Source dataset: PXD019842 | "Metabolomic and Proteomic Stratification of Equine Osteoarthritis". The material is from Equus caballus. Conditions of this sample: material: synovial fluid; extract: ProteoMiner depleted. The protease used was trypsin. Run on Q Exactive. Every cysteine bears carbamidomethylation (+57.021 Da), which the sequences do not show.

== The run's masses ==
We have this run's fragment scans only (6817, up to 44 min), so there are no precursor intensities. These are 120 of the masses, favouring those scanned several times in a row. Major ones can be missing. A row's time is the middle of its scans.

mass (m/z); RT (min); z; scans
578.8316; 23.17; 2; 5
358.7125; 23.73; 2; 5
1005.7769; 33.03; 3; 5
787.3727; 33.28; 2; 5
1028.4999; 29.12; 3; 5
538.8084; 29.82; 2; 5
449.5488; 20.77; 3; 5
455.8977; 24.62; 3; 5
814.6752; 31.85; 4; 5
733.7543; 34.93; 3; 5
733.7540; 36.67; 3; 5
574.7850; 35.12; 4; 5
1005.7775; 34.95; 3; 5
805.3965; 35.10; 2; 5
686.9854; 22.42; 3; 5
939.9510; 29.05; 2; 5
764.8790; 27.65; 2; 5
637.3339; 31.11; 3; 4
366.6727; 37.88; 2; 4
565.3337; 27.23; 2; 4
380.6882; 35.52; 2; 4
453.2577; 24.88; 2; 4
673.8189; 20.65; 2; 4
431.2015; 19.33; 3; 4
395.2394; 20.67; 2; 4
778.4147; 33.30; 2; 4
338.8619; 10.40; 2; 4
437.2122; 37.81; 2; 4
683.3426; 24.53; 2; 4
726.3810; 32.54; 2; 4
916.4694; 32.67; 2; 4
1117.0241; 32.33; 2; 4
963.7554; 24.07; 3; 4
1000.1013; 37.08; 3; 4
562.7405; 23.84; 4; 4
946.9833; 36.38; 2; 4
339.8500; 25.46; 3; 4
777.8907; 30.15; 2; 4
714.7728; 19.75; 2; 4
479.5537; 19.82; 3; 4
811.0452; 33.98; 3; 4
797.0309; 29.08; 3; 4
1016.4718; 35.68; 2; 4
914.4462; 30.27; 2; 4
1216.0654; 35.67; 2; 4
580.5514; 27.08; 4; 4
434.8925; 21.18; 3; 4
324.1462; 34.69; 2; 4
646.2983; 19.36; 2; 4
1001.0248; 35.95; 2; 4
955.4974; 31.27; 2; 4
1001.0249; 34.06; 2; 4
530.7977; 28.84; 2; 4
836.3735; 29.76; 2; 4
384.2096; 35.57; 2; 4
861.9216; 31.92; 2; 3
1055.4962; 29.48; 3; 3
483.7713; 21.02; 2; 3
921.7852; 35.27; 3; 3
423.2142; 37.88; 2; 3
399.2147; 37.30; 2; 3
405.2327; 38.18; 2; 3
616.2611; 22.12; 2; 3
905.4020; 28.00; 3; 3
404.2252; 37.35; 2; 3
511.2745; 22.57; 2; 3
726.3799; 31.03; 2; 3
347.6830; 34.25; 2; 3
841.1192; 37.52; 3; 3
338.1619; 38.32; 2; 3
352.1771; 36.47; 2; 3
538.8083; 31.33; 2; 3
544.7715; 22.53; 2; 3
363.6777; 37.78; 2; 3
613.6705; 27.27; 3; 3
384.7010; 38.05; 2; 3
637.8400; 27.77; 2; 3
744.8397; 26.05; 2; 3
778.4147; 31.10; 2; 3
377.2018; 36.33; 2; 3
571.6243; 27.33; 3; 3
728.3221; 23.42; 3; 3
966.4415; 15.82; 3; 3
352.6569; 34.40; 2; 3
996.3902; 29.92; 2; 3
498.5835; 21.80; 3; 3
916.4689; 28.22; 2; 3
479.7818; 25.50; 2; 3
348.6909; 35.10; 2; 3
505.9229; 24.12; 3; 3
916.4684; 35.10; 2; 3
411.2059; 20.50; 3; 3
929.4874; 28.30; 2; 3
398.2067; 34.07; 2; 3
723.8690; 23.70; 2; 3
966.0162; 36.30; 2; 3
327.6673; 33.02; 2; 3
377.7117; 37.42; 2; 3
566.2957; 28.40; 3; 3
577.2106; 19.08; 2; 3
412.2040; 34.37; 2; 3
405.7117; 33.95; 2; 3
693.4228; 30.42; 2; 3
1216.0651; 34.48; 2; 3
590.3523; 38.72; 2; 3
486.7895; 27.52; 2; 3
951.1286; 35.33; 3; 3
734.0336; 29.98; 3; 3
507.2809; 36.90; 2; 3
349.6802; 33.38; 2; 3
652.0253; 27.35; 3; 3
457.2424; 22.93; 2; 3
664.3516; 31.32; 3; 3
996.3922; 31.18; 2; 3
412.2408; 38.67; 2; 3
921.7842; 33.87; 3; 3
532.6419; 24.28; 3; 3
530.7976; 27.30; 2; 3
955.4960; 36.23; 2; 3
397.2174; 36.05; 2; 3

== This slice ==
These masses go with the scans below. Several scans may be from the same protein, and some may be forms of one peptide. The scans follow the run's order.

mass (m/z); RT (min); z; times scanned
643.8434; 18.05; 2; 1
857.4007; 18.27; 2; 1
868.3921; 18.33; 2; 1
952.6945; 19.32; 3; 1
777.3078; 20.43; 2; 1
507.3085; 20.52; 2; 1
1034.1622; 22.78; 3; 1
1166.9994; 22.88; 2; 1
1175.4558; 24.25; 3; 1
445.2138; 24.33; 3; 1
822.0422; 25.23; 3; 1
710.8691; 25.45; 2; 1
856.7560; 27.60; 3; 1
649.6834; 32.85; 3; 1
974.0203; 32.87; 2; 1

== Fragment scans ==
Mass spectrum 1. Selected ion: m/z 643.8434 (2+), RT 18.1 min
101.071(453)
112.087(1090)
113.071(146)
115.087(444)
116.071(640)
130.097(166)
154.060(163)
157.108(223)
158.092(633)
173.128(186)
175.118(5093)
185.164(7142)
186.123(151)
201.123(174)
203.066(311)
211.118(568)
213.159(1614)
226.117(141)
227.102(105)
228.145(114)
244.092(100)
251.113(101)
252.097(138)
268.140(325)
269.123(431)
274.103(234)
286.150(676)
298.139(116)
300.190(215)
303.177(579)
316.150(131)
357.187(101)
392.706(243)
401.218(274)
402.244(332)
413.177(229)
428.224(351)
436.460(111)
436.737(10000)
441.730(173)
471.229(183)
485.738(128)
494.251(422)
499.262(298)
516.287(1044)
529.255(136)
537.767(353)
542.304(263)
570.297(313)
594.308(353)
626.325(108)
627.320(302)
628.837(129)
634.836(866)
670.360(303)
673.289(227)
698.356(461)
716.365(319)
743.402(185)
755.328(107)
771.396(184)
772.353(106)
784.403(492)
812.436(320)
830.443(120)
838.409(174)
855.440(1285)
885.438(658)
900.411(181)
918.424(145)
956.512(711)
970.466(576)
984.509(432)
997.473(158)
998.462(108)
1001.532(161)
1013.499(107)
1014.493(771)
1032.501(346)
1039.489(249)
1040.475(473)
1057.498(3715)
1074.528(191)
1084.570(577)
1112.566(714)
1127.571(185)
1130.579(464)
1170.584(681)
Matched peaks:
  101.07 imm(Q)
  112.09 imm(R-17)
  157.11 y1-18
  158.09 y1-17
  173.13 int IS-28
  175.12 y1
  185.16 a2
  201.12 int IS
  203.07 int SD
  213.16 b2
  228.15 int AR
  244.09 int EN
  274.10 int SDA
  286.15 y2-17
  298.14 int ISD-18
  300.19 b3
  303.18 y2
  316.15 int ISD
  357.19 int ARE
  392.71 y6-17^2+
  401.22 y6^2+
  402.24 y3
  428.22 y7-17^2+
  436.74 y7^2+
  471.23 int AREN
  485.74 y8-17^2+
  494.25 y8^2+
  499.26 y4-17
  516.29 y4
  529.26 y9-17^2+
  537.77 y9^2+
  594.31 y10^2+
  627.32 y5-18
  634.84 precursor-18^2+
  743.40 a7
  771.40 b7
  784.40 y6-17
  855.44 y7-17
  885.44 b8
  956.51 a9
  970.47 y8-17
  984.51 b9
  1057.50 y9-17
  1074.53 y9
  1084.57 a10
  1112.57 b10
  1170.58 y10-17
Best candidate: VISDARENVQR
Conf.: confident
Lower-ranked matches: none in contention

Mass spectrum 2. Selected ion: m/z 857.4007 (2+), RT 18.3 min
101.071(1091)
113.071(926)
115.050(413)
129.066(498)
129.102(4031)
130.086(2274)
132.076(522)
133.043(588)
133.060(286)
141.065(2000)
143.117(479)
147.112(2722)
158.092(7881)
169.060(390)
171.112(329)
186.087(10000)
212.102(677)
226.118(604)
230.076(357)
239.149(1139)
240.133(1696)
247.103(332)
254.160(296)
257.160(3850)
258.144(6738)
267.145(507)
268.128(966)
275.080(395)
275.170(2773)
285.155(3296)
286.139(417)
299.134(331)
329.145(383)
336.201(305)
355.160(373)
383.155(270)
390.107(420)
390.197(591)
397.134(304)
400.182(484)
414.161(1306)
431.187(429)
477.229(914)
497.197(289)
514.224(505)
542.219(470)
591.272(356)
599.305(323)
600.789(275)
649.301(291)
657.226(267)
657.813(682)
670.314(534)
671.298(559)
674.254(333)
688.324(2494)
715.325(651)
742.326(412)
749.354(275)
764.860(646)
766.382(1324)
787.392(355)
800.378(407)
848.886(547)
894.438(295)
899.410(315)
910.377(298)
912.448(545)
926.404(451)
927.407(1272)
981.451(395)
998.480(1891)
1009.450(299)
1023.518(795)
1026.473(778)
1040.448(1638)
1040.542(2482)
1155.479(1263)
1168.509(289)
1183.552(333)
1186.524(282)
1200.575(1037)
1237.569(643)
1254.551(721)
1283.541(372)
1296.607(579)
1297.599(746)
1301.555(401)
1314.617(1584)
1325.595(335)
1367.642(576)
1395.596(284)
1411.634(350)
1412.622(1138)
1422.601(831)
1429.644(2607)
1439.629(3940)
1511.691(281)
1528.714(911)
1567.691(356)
Matched peaks:
  101.07 imm(Q)
  129.10 y1-18
  130.09 y1-17
  133.04 imm(C(cam))
  143.12 int AV-28
  147.11 y1
  158.09 a2
  169.06 b2-17
  171.11 int AV
  186.09 b2
  212.10 int PN
  230.08 int DN
  254.16 int PR
  257.16 a3
  258.14 y2-17
  267.15 b3-18
  268.13 b3-17
  275.08 int NC
  275.17 y2
  285.16 b3
  286.14 int AVD
  299.13 int PNS
  329.15 int VDN
  383.16 b4-17
  390.11 int DNC
  390.20 y3
  400.18 b4
  414.16 int PNSD
  477.23 y4
  497.20 b5-17
  514.22 b5
  542.22 int PNSDQ
  591.27 y5
  600.79 y10^2+
  649.30 y11-17^2+
  657.23 b6-17
  657.81 y11^2+
  670.31 y6-18
  671.30 y6-17
  674.25 b6
  688.32 y6
  715.33 y12^2+
  764.86 y13^2+
  787.39 y7
  800.38 y14^2+
  848.89 precursor-17^2+
  899.41 a8
  910.38 b8-17
  927.41 b8
  998.48 a9
  1009.45 b9-17
  1023.52 y9-17
  1026.47 b9
  1040.54 y9
  1183.55 y10-17
  1200.58 y10
  1237.57 b11
  1296.61 y11-18
  1297.60 y11-17
  1314.62 y11
  1411.63 y12-18
  1412.62 y12-17
  1422.60 b13-17
  1429.64 y12
  1439.63 b13
  1511.69 y13-17
  1528.71 y13
  1567.69 b14
Best candidate: NAVDNCPRVPNSDQK
Conf.: confident
Lower-ranked matches: none in contention

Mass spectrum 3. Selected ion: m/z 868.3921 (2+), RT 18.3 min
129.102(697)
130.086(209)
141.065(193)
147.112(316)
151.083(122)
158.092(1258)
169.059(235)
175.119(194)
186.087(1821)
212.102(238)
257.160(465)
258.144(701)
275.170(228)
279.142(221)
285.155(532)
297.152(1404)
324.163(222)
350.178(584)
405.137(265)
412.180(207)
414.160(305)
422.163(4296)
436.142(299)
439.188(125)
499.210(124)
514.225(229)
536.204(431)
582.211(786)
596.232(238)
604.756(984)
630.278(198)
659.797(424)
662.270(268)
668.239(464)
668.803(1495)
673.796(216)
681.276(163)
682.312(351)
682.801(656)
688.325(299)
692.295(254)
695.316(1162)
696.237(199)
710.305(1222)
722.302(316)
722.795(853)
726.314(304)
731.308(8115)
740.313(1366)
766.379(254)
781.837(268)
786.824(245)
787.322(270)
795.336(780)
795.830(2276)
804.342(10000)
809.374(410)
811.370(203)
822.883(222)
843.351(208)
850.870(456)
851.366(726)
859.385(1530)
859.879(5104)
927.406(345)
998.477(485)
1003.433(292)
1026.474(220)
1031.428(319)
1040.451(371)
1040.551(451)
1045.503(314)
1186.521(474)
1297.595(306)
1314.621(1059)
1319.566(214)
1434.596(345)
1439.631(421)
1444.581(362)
Compared with scan 2, the neutral mass is about 21.98 Da heavier. Shared peaks include that scan's b2, b3, b5, b8, b9, y1 and y2. Moved by the same mass, divided by the ion's charge: scan 2's y3 to 412.18, y4 to 499.21, y6 to 710.31, y7 to 809.37, y11^2+ to 668.80.
Matched peaks:
  129.10 y1-18
  130.09 y1-17
  147.11 y1
  158.09 a2
  169.06 b2-17
  186.09 b2
  212.10 int PN
  257.16 a3
  258.14 y2-17
  275.17 y2
  285.16 b3
  412.18 y3
  436.14 int PNSD(na)
  499.21 y4
  514.23 b5
  596.23 y5-17
  659.80 y11-18^2+
  668.80 y11^2+
  692.30 y6-18
  710.31 y6
  722.30 b13-18^2+
  722.80 b13-17^2+
  726.31 y12^2+
  731.31 b13^2+
  786.82 b14-17^2+
  787.32 b14-17^2+ iso1
  795.34 b14^2+
  809.37 y7
  811.37 y14^2+
  859.39 precursor-18^2+
  859.88 precursor-17^2+
  927.41 b8
  998.48 a9
  1026.47 b9
  1045.50 y9-17
  1319.57 y11-17
  1434.60 y12-17
  1444.58 b13-17
Best candidate: NAVDNCPRVPNSDQK with a sodium ion in place of a proton (+21.982 Da) (unlocalised)
Conf.: fairly confident
Lower-ranked matches: none in contention

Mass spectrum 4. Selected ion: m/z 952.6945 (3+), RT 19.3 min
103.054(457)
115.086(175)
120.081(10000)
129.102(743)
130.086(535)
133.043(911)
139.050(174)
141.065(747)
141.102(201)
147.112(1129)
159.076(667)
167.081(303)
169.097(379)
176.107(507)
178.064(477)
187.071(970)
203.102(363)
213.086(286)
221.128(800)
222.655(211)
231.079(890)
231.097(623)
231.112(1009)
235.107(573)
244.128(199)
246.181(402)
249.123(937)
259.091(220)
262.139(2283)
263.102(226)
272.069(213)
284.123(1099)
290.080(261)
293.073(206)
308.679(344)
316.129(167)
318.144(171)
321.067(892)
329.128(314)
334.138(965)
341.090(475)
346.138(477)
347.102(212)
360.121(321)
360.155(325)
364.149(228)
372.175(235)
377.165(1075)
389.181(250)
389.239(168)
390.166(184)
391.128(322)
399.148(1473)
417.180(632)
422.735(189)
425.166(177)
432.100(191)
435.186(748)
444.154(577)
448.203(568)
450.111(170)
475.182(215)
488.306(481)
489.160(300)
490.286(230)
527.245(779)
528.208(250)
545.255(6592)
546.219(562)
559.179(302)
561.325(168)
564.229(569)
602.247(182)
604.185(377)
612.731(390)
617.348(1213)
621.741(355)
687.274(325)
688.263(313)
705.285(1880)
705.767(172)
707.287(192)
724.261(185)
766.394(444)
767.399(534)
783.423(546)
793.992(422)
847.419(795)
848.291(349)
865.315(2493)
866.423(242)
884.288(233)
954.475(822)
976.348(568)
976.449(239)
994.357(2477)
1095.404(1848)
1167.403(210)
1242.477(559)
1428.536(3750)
Matched peaks: -
Best candidate: unknown

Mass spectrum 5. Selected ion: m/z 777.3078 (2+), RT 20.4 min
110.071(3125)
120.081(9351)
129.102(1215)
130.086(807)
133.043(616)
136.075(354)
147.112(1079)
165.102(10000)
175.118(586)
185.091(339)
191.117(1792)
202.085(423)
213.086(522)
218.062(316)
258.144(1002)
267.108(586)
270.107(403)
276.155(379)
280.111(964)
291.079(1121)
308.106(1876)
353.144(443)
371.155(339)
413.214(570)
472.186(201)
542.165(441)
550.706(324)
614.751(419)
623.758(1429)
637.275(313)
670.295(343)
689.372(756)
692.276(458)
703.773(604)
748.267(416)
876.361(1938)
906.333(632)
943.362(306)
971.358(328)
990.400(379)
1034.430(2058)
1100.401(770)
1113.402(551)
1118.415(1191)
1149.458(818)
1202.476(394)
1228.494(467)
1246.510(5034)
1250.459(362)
Matched peaks:
  110.07 imm(H)
  120.08 imm(F)
  129.10 y1-18
  130.09 y1-17
  133.04 imm(C(cam))
  147.11 y1
  185.09 int PS
  258.14 y2-18
  267.11 int HE
  276.16 y2
  280.11 a2
  308.11 b2
  413.21 y3
  542.17 b4
  614.75 y11-18^2+
  623.76 y11^2+
  670.30 y5
  703.77 y12^2+
  1149.46 y10
  1228.49 y11-18
  1246.51 y11
Best candidate: FCPDGTPSPCHEK and a sodium ion in place of a proton (+21.982 Da), position not fixed by the fragments
Conf.: fairly confident
Lower-ranked matches: none in contention

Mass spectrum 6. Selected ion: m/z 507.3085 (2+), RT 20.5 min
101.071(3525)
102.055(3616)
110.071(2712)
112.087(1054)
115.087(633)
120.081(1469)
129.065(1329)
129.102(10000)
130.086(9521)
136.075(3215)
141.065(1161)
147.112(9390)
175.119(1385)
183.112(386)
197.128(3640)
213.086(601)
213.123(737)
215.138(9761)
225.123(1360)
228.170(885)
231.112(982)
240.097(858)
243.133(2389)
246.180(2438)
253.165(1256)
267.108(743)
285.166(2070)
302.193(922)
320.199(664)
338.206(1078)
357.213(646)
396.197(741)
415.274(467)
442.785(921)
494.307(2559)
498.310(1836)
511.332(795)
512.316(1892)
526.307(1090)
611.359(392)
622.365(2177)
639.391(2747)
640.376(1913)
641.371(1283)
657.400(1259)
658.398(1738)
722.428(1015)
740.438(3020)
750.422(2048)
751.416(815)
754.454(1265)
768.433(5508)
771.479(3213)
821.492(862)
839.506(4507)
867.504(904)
Matched peaks:
  101.07 imm(Q)
  102.06 a1
  112.09 imm(R-17)
  129.10 y1-18
  130.09 y1-17
  147.11 y1
  215.14 a2
  225.12 b2-18
  228.17 y2-18
  243.13 b2
  246.18 y2
  285.17 int RQ
  338.21 b3-18
  357.21 y3-17
  442.79 y7^2+
  494.31 b4-18
  511.33 int LLRQ
  512.32 b4
  526.31 int LRQQ
  622.37 b5-18
  640.38 b5
  641.37 y5-17
  658.40 y5
  740.44 a6
  750.42 b6-18
  754.45 y6-17
  768.43 b6
  771.48 y6
  839.51 a7
  867.50 b7
Best candidate: ELLRQQVK
Conf.: confident
Lower-ranked matches: none in contention

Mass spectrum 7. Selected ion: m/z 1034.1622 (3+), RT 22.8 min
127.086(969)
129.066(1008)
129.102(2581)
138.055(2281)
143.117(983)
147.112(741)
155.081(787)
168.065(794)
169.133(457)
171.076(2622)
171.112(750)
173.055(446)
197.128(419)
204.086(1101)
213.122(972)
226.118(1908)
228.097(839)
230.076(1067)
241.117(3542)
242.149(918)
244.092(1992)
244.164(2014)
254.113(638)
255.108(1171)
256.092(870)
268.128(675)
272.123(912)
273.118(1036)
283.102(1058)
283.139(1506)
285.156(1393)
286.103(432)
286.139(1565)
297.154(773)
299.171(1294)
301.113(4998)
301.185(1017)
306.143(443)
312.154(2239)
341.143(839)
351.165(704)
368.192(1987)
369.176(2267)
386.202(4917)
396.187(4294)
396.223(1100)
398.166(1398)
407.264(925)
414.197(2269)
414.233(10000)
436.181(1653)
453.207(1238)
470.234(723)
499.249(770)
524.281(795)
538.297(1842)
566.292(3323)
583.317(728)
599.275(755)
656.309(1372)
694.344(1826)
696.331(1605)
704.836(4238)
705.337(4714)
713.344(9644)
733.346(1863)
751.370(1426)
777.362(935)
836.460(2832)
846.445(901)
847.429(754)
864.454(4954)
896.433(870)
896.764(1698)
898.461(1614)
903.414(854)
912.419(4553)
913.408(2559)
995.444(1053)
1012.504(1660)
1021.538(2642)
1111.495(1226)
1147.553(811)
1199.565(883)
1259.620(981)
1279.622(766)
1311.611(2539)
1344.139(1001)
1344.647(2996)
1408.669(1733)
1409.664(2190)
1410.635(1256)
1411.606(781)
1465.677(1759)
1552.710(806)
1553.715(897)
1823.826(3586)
Matched peaks:
  127.09 int GP-28
  129.07 int AG
  129.10 y1-18
  143.12 int GL-28
  147.11 y1
  155.08 int GP
  171.08 int P(ox)G
  171.11 int GL
  173.06 b2
  226.12 int PQ
  242.15 int LQ
  244.09 b3
  244.16 y2
  254.11 int P(ox)GT-18
  268.13 int P(ox)GP
  272.12 int P(ox)GT
  273.12 a4
  283.10 b4-18
  283.14 int GPQ
  299.17 int QGL
  301.11 b4
  301.19 y3
  386.20 a5
  396.19 b5-18
  396.22 y4-18
  414.20 b5
  414.23 y4
  453.21 int P(ox)GPQG
  524.28 int PQGLQ
  566.29 int P(ox)GPQGL
  599.28 int P(ox)GENGK
  656.31 y13^2+
  704.84 y14^2+
  705.34 y14^2+ iso1
  713.34 y7
  733.35 y15^2+
  898.46 y9
  903.41 y19-18^2+
  912.42 y19^2+
  1012.50 y10
  1311.61 y13
  1408.67 y14
  1409.66 y14 iso1
  1465.68 y15
  1552.71 y16
  1553.72 y16 iso1
  1823.83 y19
Best candidate: GDAGLP(ox)GPQGLQGLP(ox)GTSGPP(ox)GENGKP(ox)GEP(ox)GPK
Conf.: tentative
Lower-ranked matches: none in contention

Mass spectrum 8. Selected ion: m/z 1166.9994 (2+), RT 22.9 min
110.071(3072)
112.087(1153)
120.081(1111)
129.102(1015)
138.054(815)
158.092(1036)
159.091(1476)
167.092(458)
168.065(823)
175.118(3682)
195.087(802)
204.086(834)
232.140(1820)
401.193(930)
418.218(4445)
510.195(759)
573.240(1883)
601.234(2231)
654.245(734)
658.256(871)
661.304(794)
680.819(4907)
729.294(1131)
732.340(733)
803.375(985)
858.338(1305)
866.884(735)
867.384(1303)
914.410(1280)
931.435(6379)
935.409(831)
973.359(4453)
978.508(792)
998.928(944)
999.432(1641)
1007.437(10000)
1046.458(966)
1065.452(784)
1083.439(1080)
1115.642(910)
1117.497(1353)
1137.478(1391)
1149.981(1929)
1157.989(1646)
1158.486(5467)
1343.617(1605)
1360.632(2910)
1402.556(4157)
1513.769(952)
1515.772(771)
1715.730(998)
Matched peaks:
  110.07 imm(H)
  112.09 imm(R-17)
  120.08 imm(F)
  158.09 y1-17
  159.09 imm(W)
  167.09 int GH-28
  175.12 y1
  195.09 int GH
  232.14 y2
  401.19 y3-17
  418.22 y3
  573.24 a6
  601.23 b6
  658.26 b7
  661.30 y5
  680.82 y12^2+
  729.29 b8
  732.34 y6
  803.38 y7
  858.34 b9
  866.88 y16^2+
  867.38 y16^2+ iso1
  914.41 y8-17
  931.44 y8
  935.41 y17^2+
  973.36 b10
  998.93 y19-17^2+
  999.43 y19-17^2+ iso1
  1007.44 y19^2+
  1046.46 y9
  1117.50 y10
  1157.99 precursor-18^2+
  1158.49 precursor-17^2+
  1360.63 y12
  1402.56 b14
  1715.73 y16-17
Best candidate: FGDSGHGAEDSRADQAANEWGR
Conf.: confident
Lower-ranked matches: none in contention

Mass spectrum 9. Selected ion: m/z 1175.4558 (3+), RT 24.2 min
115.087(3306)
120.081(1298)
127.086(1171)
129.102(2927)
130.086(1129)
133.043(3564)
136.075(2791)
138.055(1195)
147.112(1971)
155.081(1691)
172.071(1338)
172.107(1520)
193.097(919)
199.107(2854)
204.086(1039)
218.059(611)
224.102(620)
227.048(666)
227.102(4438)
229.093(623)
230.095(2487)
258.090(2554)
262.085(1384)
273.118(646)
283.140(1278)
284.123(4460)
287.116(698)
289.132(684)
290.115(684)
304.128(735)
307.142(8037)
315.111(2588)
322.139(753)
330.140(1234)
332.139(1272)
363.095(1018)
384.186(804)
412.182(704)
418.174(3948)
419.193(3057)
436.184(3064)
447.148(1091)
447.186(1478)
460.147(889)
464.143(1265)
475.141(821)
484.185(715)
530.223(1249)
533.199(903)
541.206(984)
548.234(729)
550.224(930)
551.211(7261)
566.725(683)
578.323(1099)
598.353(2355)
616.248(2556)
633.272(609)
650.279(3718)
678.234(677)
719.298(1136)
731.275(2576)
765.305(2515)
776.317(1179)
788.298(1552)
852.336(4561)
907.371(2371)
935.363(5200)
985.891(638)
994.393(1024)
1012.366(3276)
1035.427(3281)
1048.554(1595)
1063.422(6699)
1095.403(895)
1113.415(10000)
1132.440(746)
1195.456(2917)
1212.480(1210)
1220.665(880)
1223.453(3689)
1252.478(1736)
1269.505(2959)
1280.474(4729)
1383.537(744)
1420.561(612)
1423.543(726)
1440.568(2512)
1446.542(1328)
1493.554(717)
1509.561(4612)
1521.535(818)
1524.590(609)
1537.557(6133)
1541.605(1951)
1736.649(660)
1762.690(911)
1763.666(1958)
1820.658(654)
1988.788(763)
Matched peaks:
  120.08 imm(F)
  127.09 int GP-28
  129.10 y1-18
  130.09 y1-17
  133.04 a1
  136.08 imm(Y)
  147.11 y1
  155.08 int GP
  172.07 int GN
  199.11 int PE-28
  218.06 int CG
  227.10 int PE
  229.09 int GNG
  230.10 int PC-28
  258.09 int PC
  262.09 b2
  273.12 int TGN
  284.12 int PEG
  289.13 y2-18
  290.12 y2-17
  304.13 int GYT-18
  307.14 y2
  315.11 int CGP
  322.14 int GYT
  330.14 int TGNG
  363.10 int CSD
  418.17 y3-18
  436.18 y3
  447.19 int PEGY
  460.15 b4
  464.14 int TCSD
  475.14 int CGPC
  484.19 int PCPE
  533.20 y4-18
  541.21 int PCPEG
  548.23 int PEGYT
  551.21 y4
  616.25 b5
  650.28 y5
  731.28 b6
  765.31 y6
  788.30 b7
  852.34 y7
  907.37 a8
  935.36 b8
  985.89 y18-17^2+
  994.39 y18^2+
  1012.37 y8
  1035.43 a9
  1063.42 b9
  1095.40 y9-18
  1113.42 y9
  1195.46 y10-17
  1212.48 y10
  1223.45 b10
  1252.48 y11-17
  1269.51 y11
  1280.47 b11
  1383.54 y12
  1423.54 y13-17
  1440.57 y13
  1446.54 y26-17^2+
  1509.56 a13
  1524.59 y14-17
  1537.56 b13
  1541.61 y14
  1763.67 b15
  1820.66 b16
Best candidate: CTN(-nh3)TRDGFQCGPCPEGYTGNGVTCSDVDECK
Conf.: leaning
Lower-ranked matches: none in contention

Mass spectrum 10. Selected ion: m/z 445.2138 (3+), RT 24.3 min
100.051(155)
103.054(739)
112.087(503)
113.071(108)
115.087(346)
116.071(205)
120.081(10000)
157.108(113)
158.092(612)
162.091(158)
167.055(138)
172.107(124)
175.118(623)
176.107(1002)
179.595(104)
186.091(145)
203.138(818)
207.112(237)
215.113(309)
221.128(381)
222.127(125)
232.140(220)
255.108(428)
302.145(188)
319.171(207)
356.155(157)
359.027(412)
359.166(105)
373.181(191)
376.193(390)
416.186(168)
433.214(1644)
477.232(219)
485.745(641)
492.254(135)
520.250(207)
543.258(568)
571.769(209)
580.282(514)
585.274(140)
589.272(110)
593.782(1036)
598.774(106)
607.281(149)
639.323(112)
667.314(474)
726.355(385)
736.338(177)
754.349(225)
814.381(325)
Matched peaks:
  112.09 imm(R-17)
  120.08 imm(F)
  157.11 y1-18
  158.09 y1-17
  175.12 y1
  179.60 y4-18^2+
  215.11 y2-17
  221.13 a2
  232.14 y2
  302.15 y3-17
  319.17 y3
  359.17 y4-17
  373.18 int TDR
  376.19 y4
  416.19 y5-17
  433.21 y5
  477.23 y9-17^2+
  485.75 y9^2+
  492.25 a4
  520.25 b4
  543.26 y10^2+
  580.28 y6
  585.27 y11-17^2+
  593.78 y11^2+
  639.32 a5
  667.31 b5
  726.36 a6
  736.34 b6-18
  754.35 b6
  814.38 y8
Best candidate: FTDRFSFGGSGR
Conf.: confident
Lower-ranked matches: none in contention

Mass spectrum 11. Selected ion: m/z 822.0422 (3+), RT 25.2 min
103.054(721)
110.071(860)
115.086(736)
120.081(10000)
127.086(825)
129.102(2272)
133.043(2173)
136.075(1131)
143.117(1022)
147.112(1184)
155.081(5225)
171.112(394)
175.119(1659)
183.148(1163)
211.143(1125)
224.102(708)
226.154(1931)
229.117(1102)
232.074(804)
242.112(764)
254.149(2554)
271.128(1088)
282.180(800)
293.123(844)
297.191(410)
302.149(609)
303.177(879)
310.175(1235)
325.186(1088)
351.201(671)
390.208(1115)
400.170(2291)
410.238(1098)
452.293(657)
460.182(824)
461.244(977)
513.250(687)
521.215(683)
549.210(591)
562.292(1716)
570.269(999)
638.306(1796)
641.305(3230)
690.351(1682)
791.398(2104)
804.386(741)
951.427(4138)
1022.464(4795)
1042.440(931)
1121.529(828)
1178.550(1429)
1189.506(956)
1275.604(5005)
Matched peaks:
  120.08 imm(F)
  127.09 int PG-28
  133.04 imm(C(cam))
  143.12 int VA-28
  155.08 int PG
  171.11 int VA
  175.12 y1
  183.15 a2
  211.14 b2
  224.10 int PGS-18
  232.07 int CA
  242.11 int PGS
  254.15 int PGV
  282.18 b3
  302.15 int FPG
  303.18 y3
  325.19 int PGVA
  390.21 y4
  410.24 b4
  461.24 y5
  549.21 int PGSCF
  562.29 y6
  570.27 b5
  638.31 y13^2+
  641.31 b6
  690.35 y7
  791.40 y8
  951.43 y9
  1022.46 y10
  1042.44 b10
  1121.53 y11
  1178.55 y12
  1189.51 b11
  1275.60 y13
Best candidate: PLAQCAPGSCFPGVACTQTASGAR
Conf.: confident
Lower-ranked matches: none in contention

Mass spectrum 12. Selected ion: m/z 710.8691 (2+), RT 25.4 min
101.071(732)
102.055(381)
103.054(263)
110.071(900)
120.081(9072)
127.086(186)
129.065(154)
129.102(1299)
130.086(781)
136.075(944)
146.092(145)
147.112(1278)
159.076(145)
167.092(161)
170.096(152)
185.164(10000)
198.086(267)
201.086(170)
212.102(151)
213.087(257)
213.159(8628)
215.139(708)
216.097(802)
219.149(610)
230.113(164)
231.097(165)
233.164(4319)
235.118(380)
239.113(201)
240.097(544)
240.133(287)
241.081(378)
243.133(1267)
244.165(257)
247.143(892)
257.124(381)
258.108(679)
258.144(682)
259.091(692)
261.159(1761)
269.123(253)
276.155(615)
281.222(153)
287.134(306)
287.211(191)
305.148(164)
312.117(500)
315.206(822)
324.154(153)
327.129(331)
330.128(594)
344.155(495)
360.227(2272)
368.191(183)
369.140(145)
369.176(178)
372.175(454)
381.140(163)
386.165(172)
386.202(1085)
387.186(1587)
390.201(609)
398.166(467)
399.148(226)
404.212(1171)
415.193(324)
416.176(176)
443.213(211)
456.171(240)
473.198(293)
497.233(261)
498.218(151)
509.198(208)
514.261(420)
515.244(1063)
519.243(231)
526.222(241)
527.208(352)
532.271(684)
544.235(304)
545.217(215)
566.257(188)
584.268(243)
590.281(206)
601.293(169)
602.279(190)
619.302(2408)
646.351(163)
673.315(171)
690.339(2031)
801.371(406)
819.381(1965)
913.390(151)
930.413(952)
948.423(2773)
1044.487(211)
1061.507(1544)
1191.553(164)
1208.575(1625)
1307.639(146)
Matched peaks:
  101.07 imm(Q)
  102.06 imm(E)
  120.08 imm(F)
  129.10 y1-18
  130.09 y1-17
  147.11 y1
  159.08 int AS
  185.16 a2
  198.09 int SQ-18
  201.09 int EA
  213.16 b2
  215.14 int LE-28
  216.10 int SQ
  219.15 int VF-28
  230.11 int QE-28
  231.10 int EE-28
  233.16 int FL-28
  240.10 int QE-18
  241.08 int EE-18
  243.13 int LE
  247.14 int VF
  257.12 int QQ
  258.11 int QE
  258.14 y2-18
  259.09 int EE
  261.16 int FL
  269.12 int ASQ-18
  276.16 y2
  287.13 int ASQ
  312.12 int EEA-18
  330.13 int EEA
  344.16 int SQQ
  360.23 b3
  372.18 int LEE
  386.17 int QQE
  386.20 y3-18
  387.19 y3-17
  390.20 int FLE
  404.21 y3
  415.19 int ASQQ
  416.18 int EASQ
  443.21 int LEEA
  473.20 int SQQE
  514.26 y4-18
  515.24 y4-17
  519.24 int FLEE
  532.27 y4
  601.29 y5-18
  602.28 y5-17
  619.30 y5
  673.32 y6-17
  690.34 y6
  801.37 y7-18
  819.38 y7
  930.41 y8-18
  948.42 y8
  1044.49 y9-17
  1061.51 y9
  1191.55 y10-17
  1208.58 y10
  1307.64 y11
Best candidate: IVFLEEASQQEK
Conf.: confident
Lower-ranked matches: none in contention

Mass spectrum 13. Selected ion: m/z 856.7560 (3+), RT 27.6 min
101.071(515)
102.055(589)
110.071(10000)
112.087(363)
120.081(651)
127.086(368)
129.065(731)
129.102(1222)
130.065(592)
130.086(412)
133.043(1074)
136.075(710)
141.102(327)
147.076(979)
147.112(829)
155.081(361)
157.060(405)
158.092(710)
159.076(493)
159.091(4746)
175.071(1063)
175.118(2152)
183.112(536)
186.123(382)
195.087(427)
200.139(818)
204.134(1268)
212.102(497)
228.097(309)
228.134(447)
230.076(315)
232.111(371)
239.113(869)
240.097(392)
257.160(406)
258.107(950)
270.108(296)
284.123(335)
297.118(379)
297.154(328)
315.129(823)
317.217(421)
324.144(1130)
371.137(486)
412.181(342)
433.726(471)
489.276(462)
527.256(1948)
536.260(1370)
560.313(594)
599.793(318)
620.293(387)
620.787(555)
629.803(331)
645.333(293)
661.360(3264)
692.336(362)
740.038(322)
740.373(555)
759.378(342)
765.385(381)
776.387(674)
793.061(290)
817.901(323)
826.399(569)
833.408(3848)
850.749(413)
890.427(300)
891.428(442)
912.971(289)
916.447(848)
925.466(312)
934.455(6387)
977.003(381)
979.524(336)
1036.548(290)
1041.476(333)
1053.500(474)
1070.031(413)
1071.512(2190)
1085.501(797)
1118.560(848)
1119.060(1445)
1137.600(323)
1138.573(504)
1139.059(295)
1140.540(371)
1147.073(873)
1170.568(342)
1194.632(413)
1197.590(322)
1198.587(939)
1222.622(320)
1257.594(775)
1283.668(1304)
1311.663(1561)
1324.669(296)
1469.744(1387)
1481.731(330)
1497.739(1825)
Matched peaks:
  101.07 imm(Q)
  102.06 imm(E)
  110.07 imm(H)
  112.09 imm(R-17)
  127.09 int GP-28
  147.08 a2
  155.08 int GP
  157.06 b2-18
  158.09 y1-17
  159.08 int TG
  159.09 imm(W)
  175.07 b2
  175.12 y1
  200.14 int QV-28
  212.10 int GPG
  228.13 int QV
  239.11 int HT
  257.16 y2-17
  258.11 b3-18
  284.12 int PGE
  315.13 b4-18
  324.14 int WH
  412.18 b5-18
  489.28 y4
  527.26 y10-18^2+
  536.26 y10^2+
  560.31 y5
  599.79 b12^2+
  620.29 y11-18^2+
  620.79 y11-17^2+
  661.36 y6
  740.37 b14-18^2+
  776.39 y7
  817.90 b15^2+
  833.41 y8
  850.75 precursor-18^3+
  912.97 y16^2+
  916.45 y9-18
  934.46 y9
  977.00 y17^2+
  1053.50 y10-18
  1070.03 y19^2+
  1071.51 y10
  1118.56 y20^2+
  1119.06 y20^2+ iso1
  1147.07 y21^2+
  1198.59 b12
  1257.59 y11
  1283.67 a13
  1311.66 b13
  1469.74 a14
  1497.74 b14
Best candidate: SSTGPGEQLRNALWHTGDTASQVR
Conf.: confident
Lower-ranked matches: none in contention

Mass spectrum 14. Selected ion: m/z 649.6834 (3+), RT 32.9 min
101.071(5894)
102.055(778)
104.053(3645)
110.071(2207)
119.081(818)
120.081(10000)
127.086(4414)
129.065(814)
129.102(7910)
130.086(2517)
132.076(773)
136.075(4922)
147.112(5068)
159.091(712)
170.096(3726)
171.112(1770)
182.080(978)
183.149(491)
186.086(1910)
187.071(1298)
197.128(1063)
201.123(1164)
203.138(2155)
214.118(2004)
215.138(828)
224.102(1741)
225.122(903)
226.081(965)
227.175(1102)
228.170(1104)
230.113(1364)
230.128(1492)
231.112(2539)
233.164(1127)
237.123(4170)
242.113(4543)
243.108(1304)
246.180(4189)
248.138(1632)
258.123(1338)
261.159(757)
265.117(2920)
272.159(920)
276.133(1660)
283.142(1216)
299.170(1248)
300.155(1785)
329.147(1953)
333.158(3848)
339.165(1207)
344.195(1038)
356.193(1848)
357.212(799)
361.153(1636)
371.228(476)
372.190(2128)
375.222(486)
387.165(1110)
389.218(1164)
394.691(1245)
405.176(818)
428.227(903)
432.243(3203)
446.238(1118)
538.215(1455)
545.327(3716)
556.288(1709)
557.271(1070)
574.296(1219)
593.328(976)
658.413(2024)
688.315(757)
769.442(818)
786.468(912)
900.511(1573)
Matched peaks:
  101.07 a1
  102.06 imm(E)
  104.05 imm(M)
  120.08 imm(F)
  129.10 y1-18
  130.09 y1-17
  147.11 y1
  228.17 y2-18
  246.18 y2
  248.14 a2
  258.12 b2-18
  276.13 b2
  299.17 int LGQ
  300.16 int LGE
  356.19 int QLN
  357.21 y3-18
  361.15 int QMT
  372.19 b3-17
  375.22 y3
  389.22 b3
  428.23 b4-18
  432.24 y4
  446.24 b4
  545.33 y5
  556.29 b5-18
  557.27 b5-17
  574.30 b5
  658.41 y6
  688.32 b6-17
  769.44 y7-17
  786.47 y7
  900.51 y8
Best candidate: QFLGQMTQLNQLLGEVK
Conf.: confident
Lower-ranked matches: none in contention

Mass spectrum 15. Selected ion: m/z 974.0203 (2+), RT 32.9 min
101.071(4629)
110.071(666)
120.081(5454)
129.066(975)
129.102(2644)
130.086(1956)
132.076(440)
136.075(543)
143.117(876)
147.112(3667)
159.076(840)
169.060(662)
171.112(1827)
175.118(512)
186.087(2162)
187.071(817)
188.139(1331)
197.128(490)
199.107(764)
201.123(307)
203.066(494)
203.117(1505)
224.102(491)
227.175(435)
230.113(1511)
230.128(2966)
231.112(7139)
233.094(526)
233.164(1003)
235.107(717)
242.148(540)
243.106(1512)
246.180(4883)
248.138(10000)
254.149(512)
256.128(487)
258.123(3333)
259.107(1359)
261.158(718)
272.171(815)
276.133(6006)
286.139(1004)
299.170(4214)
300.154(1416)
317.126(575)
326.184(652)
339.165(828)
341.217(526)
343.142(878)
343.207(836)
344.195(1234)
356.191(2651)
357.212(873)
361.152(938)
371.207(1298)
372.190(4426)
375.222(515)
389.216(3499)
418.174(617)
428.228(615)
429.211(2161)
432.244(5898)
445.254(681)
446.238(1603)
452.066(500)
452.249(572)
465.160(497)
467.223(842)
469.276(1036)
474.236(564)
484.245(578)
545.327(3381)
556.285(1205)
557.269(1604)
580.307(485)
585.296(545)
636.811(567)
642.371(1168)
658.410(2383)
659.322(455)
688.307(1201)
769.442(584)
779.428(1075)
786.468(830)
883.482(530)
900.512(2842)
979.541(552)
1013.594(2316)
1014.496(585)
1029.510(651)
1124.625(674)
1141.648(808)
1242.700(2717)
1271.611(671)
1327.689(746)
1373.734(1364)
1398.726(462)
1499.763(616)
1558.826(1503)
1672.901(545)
Same neutral mass as scan 14, in a different charge state and at about the same time. Shared peaks include scan 14's y1, y2, y3, y4, y5, y6, y7 and y8.
Matched peaks:
  101.07 a1
  120.08 imm(F)
  129.10 y1-18
  130.09 y1-17
  143.12 int LG-28
  147.11 y1
  169.06 int GE-18
  171.11 int LG
  186.09 int GQ
  187.07 int GE
  227.18 int LL
  230.11 int TQ
  233.09 int MT
  233.16 int FL-28
  242.15 int QL
  243.11 int NQ
  246.18 y2
  248.14 a2
  258.12 b2-18
  259.11 b2-17
  261.16 int FL
  276.13 b2
  286.14 int GEV
  299.17 int LGQ
  300.15 int LGE
  317.13 int GQM
  343.14 int QMT-18
  356.19 int QLN
  357.21 y3-18
  361.15 int QMT
  371.21 b3-18
  372.19 b3-17
  375.22 y3
  389.22 b3
  418.17 int GQMT
  428.23 b4-18
  429.21 b4-17
  432.24 y4
  446.24 b4
  469.28 int LNQL
  474.24 int MTQL
  545.33 y5
  556.29 b5-18
  557.27 b5-17
  658.41 y6
  688.31 b6-17
  769.44 y7-17
  786.47 y7
  883.48 y8-17
  900.51 y8
  1013.59 y9
  1029.51 b9-18
  1124.63 y10-17
  1141.65 y10
  1242.70 y11
  1271.61 b11-18
  1373.73 y12
  1558.83 y14
Best candidate: QFLGQMTQLNQLLGEVK
Conf.: confident
Lower-ranked matches: none in contention
Probably mixed in: TGLDSPTGIDFSDITANSFTVHWIAPR [z=3] - b2 159.08, y1 175.12, y2 272.17, y3 343.21, y5 642.37, y6 779.43, y8 979.54, y11 1327.69, y12 1398.73, y13 1499.76

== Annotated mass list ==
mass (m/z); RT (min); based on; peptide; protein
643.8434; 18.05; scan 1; VISDARENVQR; a variant or close relative of SAA1
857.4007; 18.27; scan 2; NAVDNCPRVPNSDQK; COMP
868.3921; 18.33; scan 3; NAVDNCPRVPNSDQK with a sodium ion in place of a proton (+21.982 Da); the site is not settled; COMP
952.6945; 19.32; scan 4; unassigned; -
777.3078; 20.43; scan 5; FCPDGTPSPCHEK with a sodium ion in place of a proton (+21.982 Da); the site is not settled; COMP
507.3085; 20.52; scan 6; ELLRQQVK; COMP
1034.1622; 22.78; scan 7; GDAGLP(ox)GPQGLQGLP(ox)GTSGPP(ox)GENGKP(ox)GEP(ox)GPK (uncertain); COL3A1, if the peptide is right
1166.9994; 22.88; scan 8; FGDSGHGAEDSRADQAANEWGR; a variant or close relative of SAA1
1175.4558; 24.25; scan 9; CTN(-nh3)TRDGFQCGPCPEGYTGNGVTCSDVDECK (uncertain); THBS4, if the peptide is right
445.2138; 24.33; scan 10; FTDRFSFGGSGR; SAA1
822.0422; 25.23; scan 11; PLAQCAPGSCFPGVACTQTASGAR; COMP
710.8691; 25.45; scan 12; IVFLEEASQQEK; GDA
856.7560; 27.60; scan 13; SSTGPGEQLRNALWHTGDTASQVR; COMP
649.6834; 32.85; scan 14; QFLGQMTQLNQLLGEVK; THBS4
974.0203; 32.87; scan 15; QFLGQMTQLNQLLGEVK; THBS4

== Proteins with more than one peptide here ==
- Scans 1, 8 and 10: 3 peptides of Serum amyloid A protein (SAA1, P19857) or of its close relatives.
- Scans 2, 3, 5, 6, 11 and 13: 5 peptides of Cartilage oligomeric matrix protein (COMP, F6U3D3). These scans cover residues 55-62, 91-114, 232-244, 386-400 and 646-669 of its 761 residues.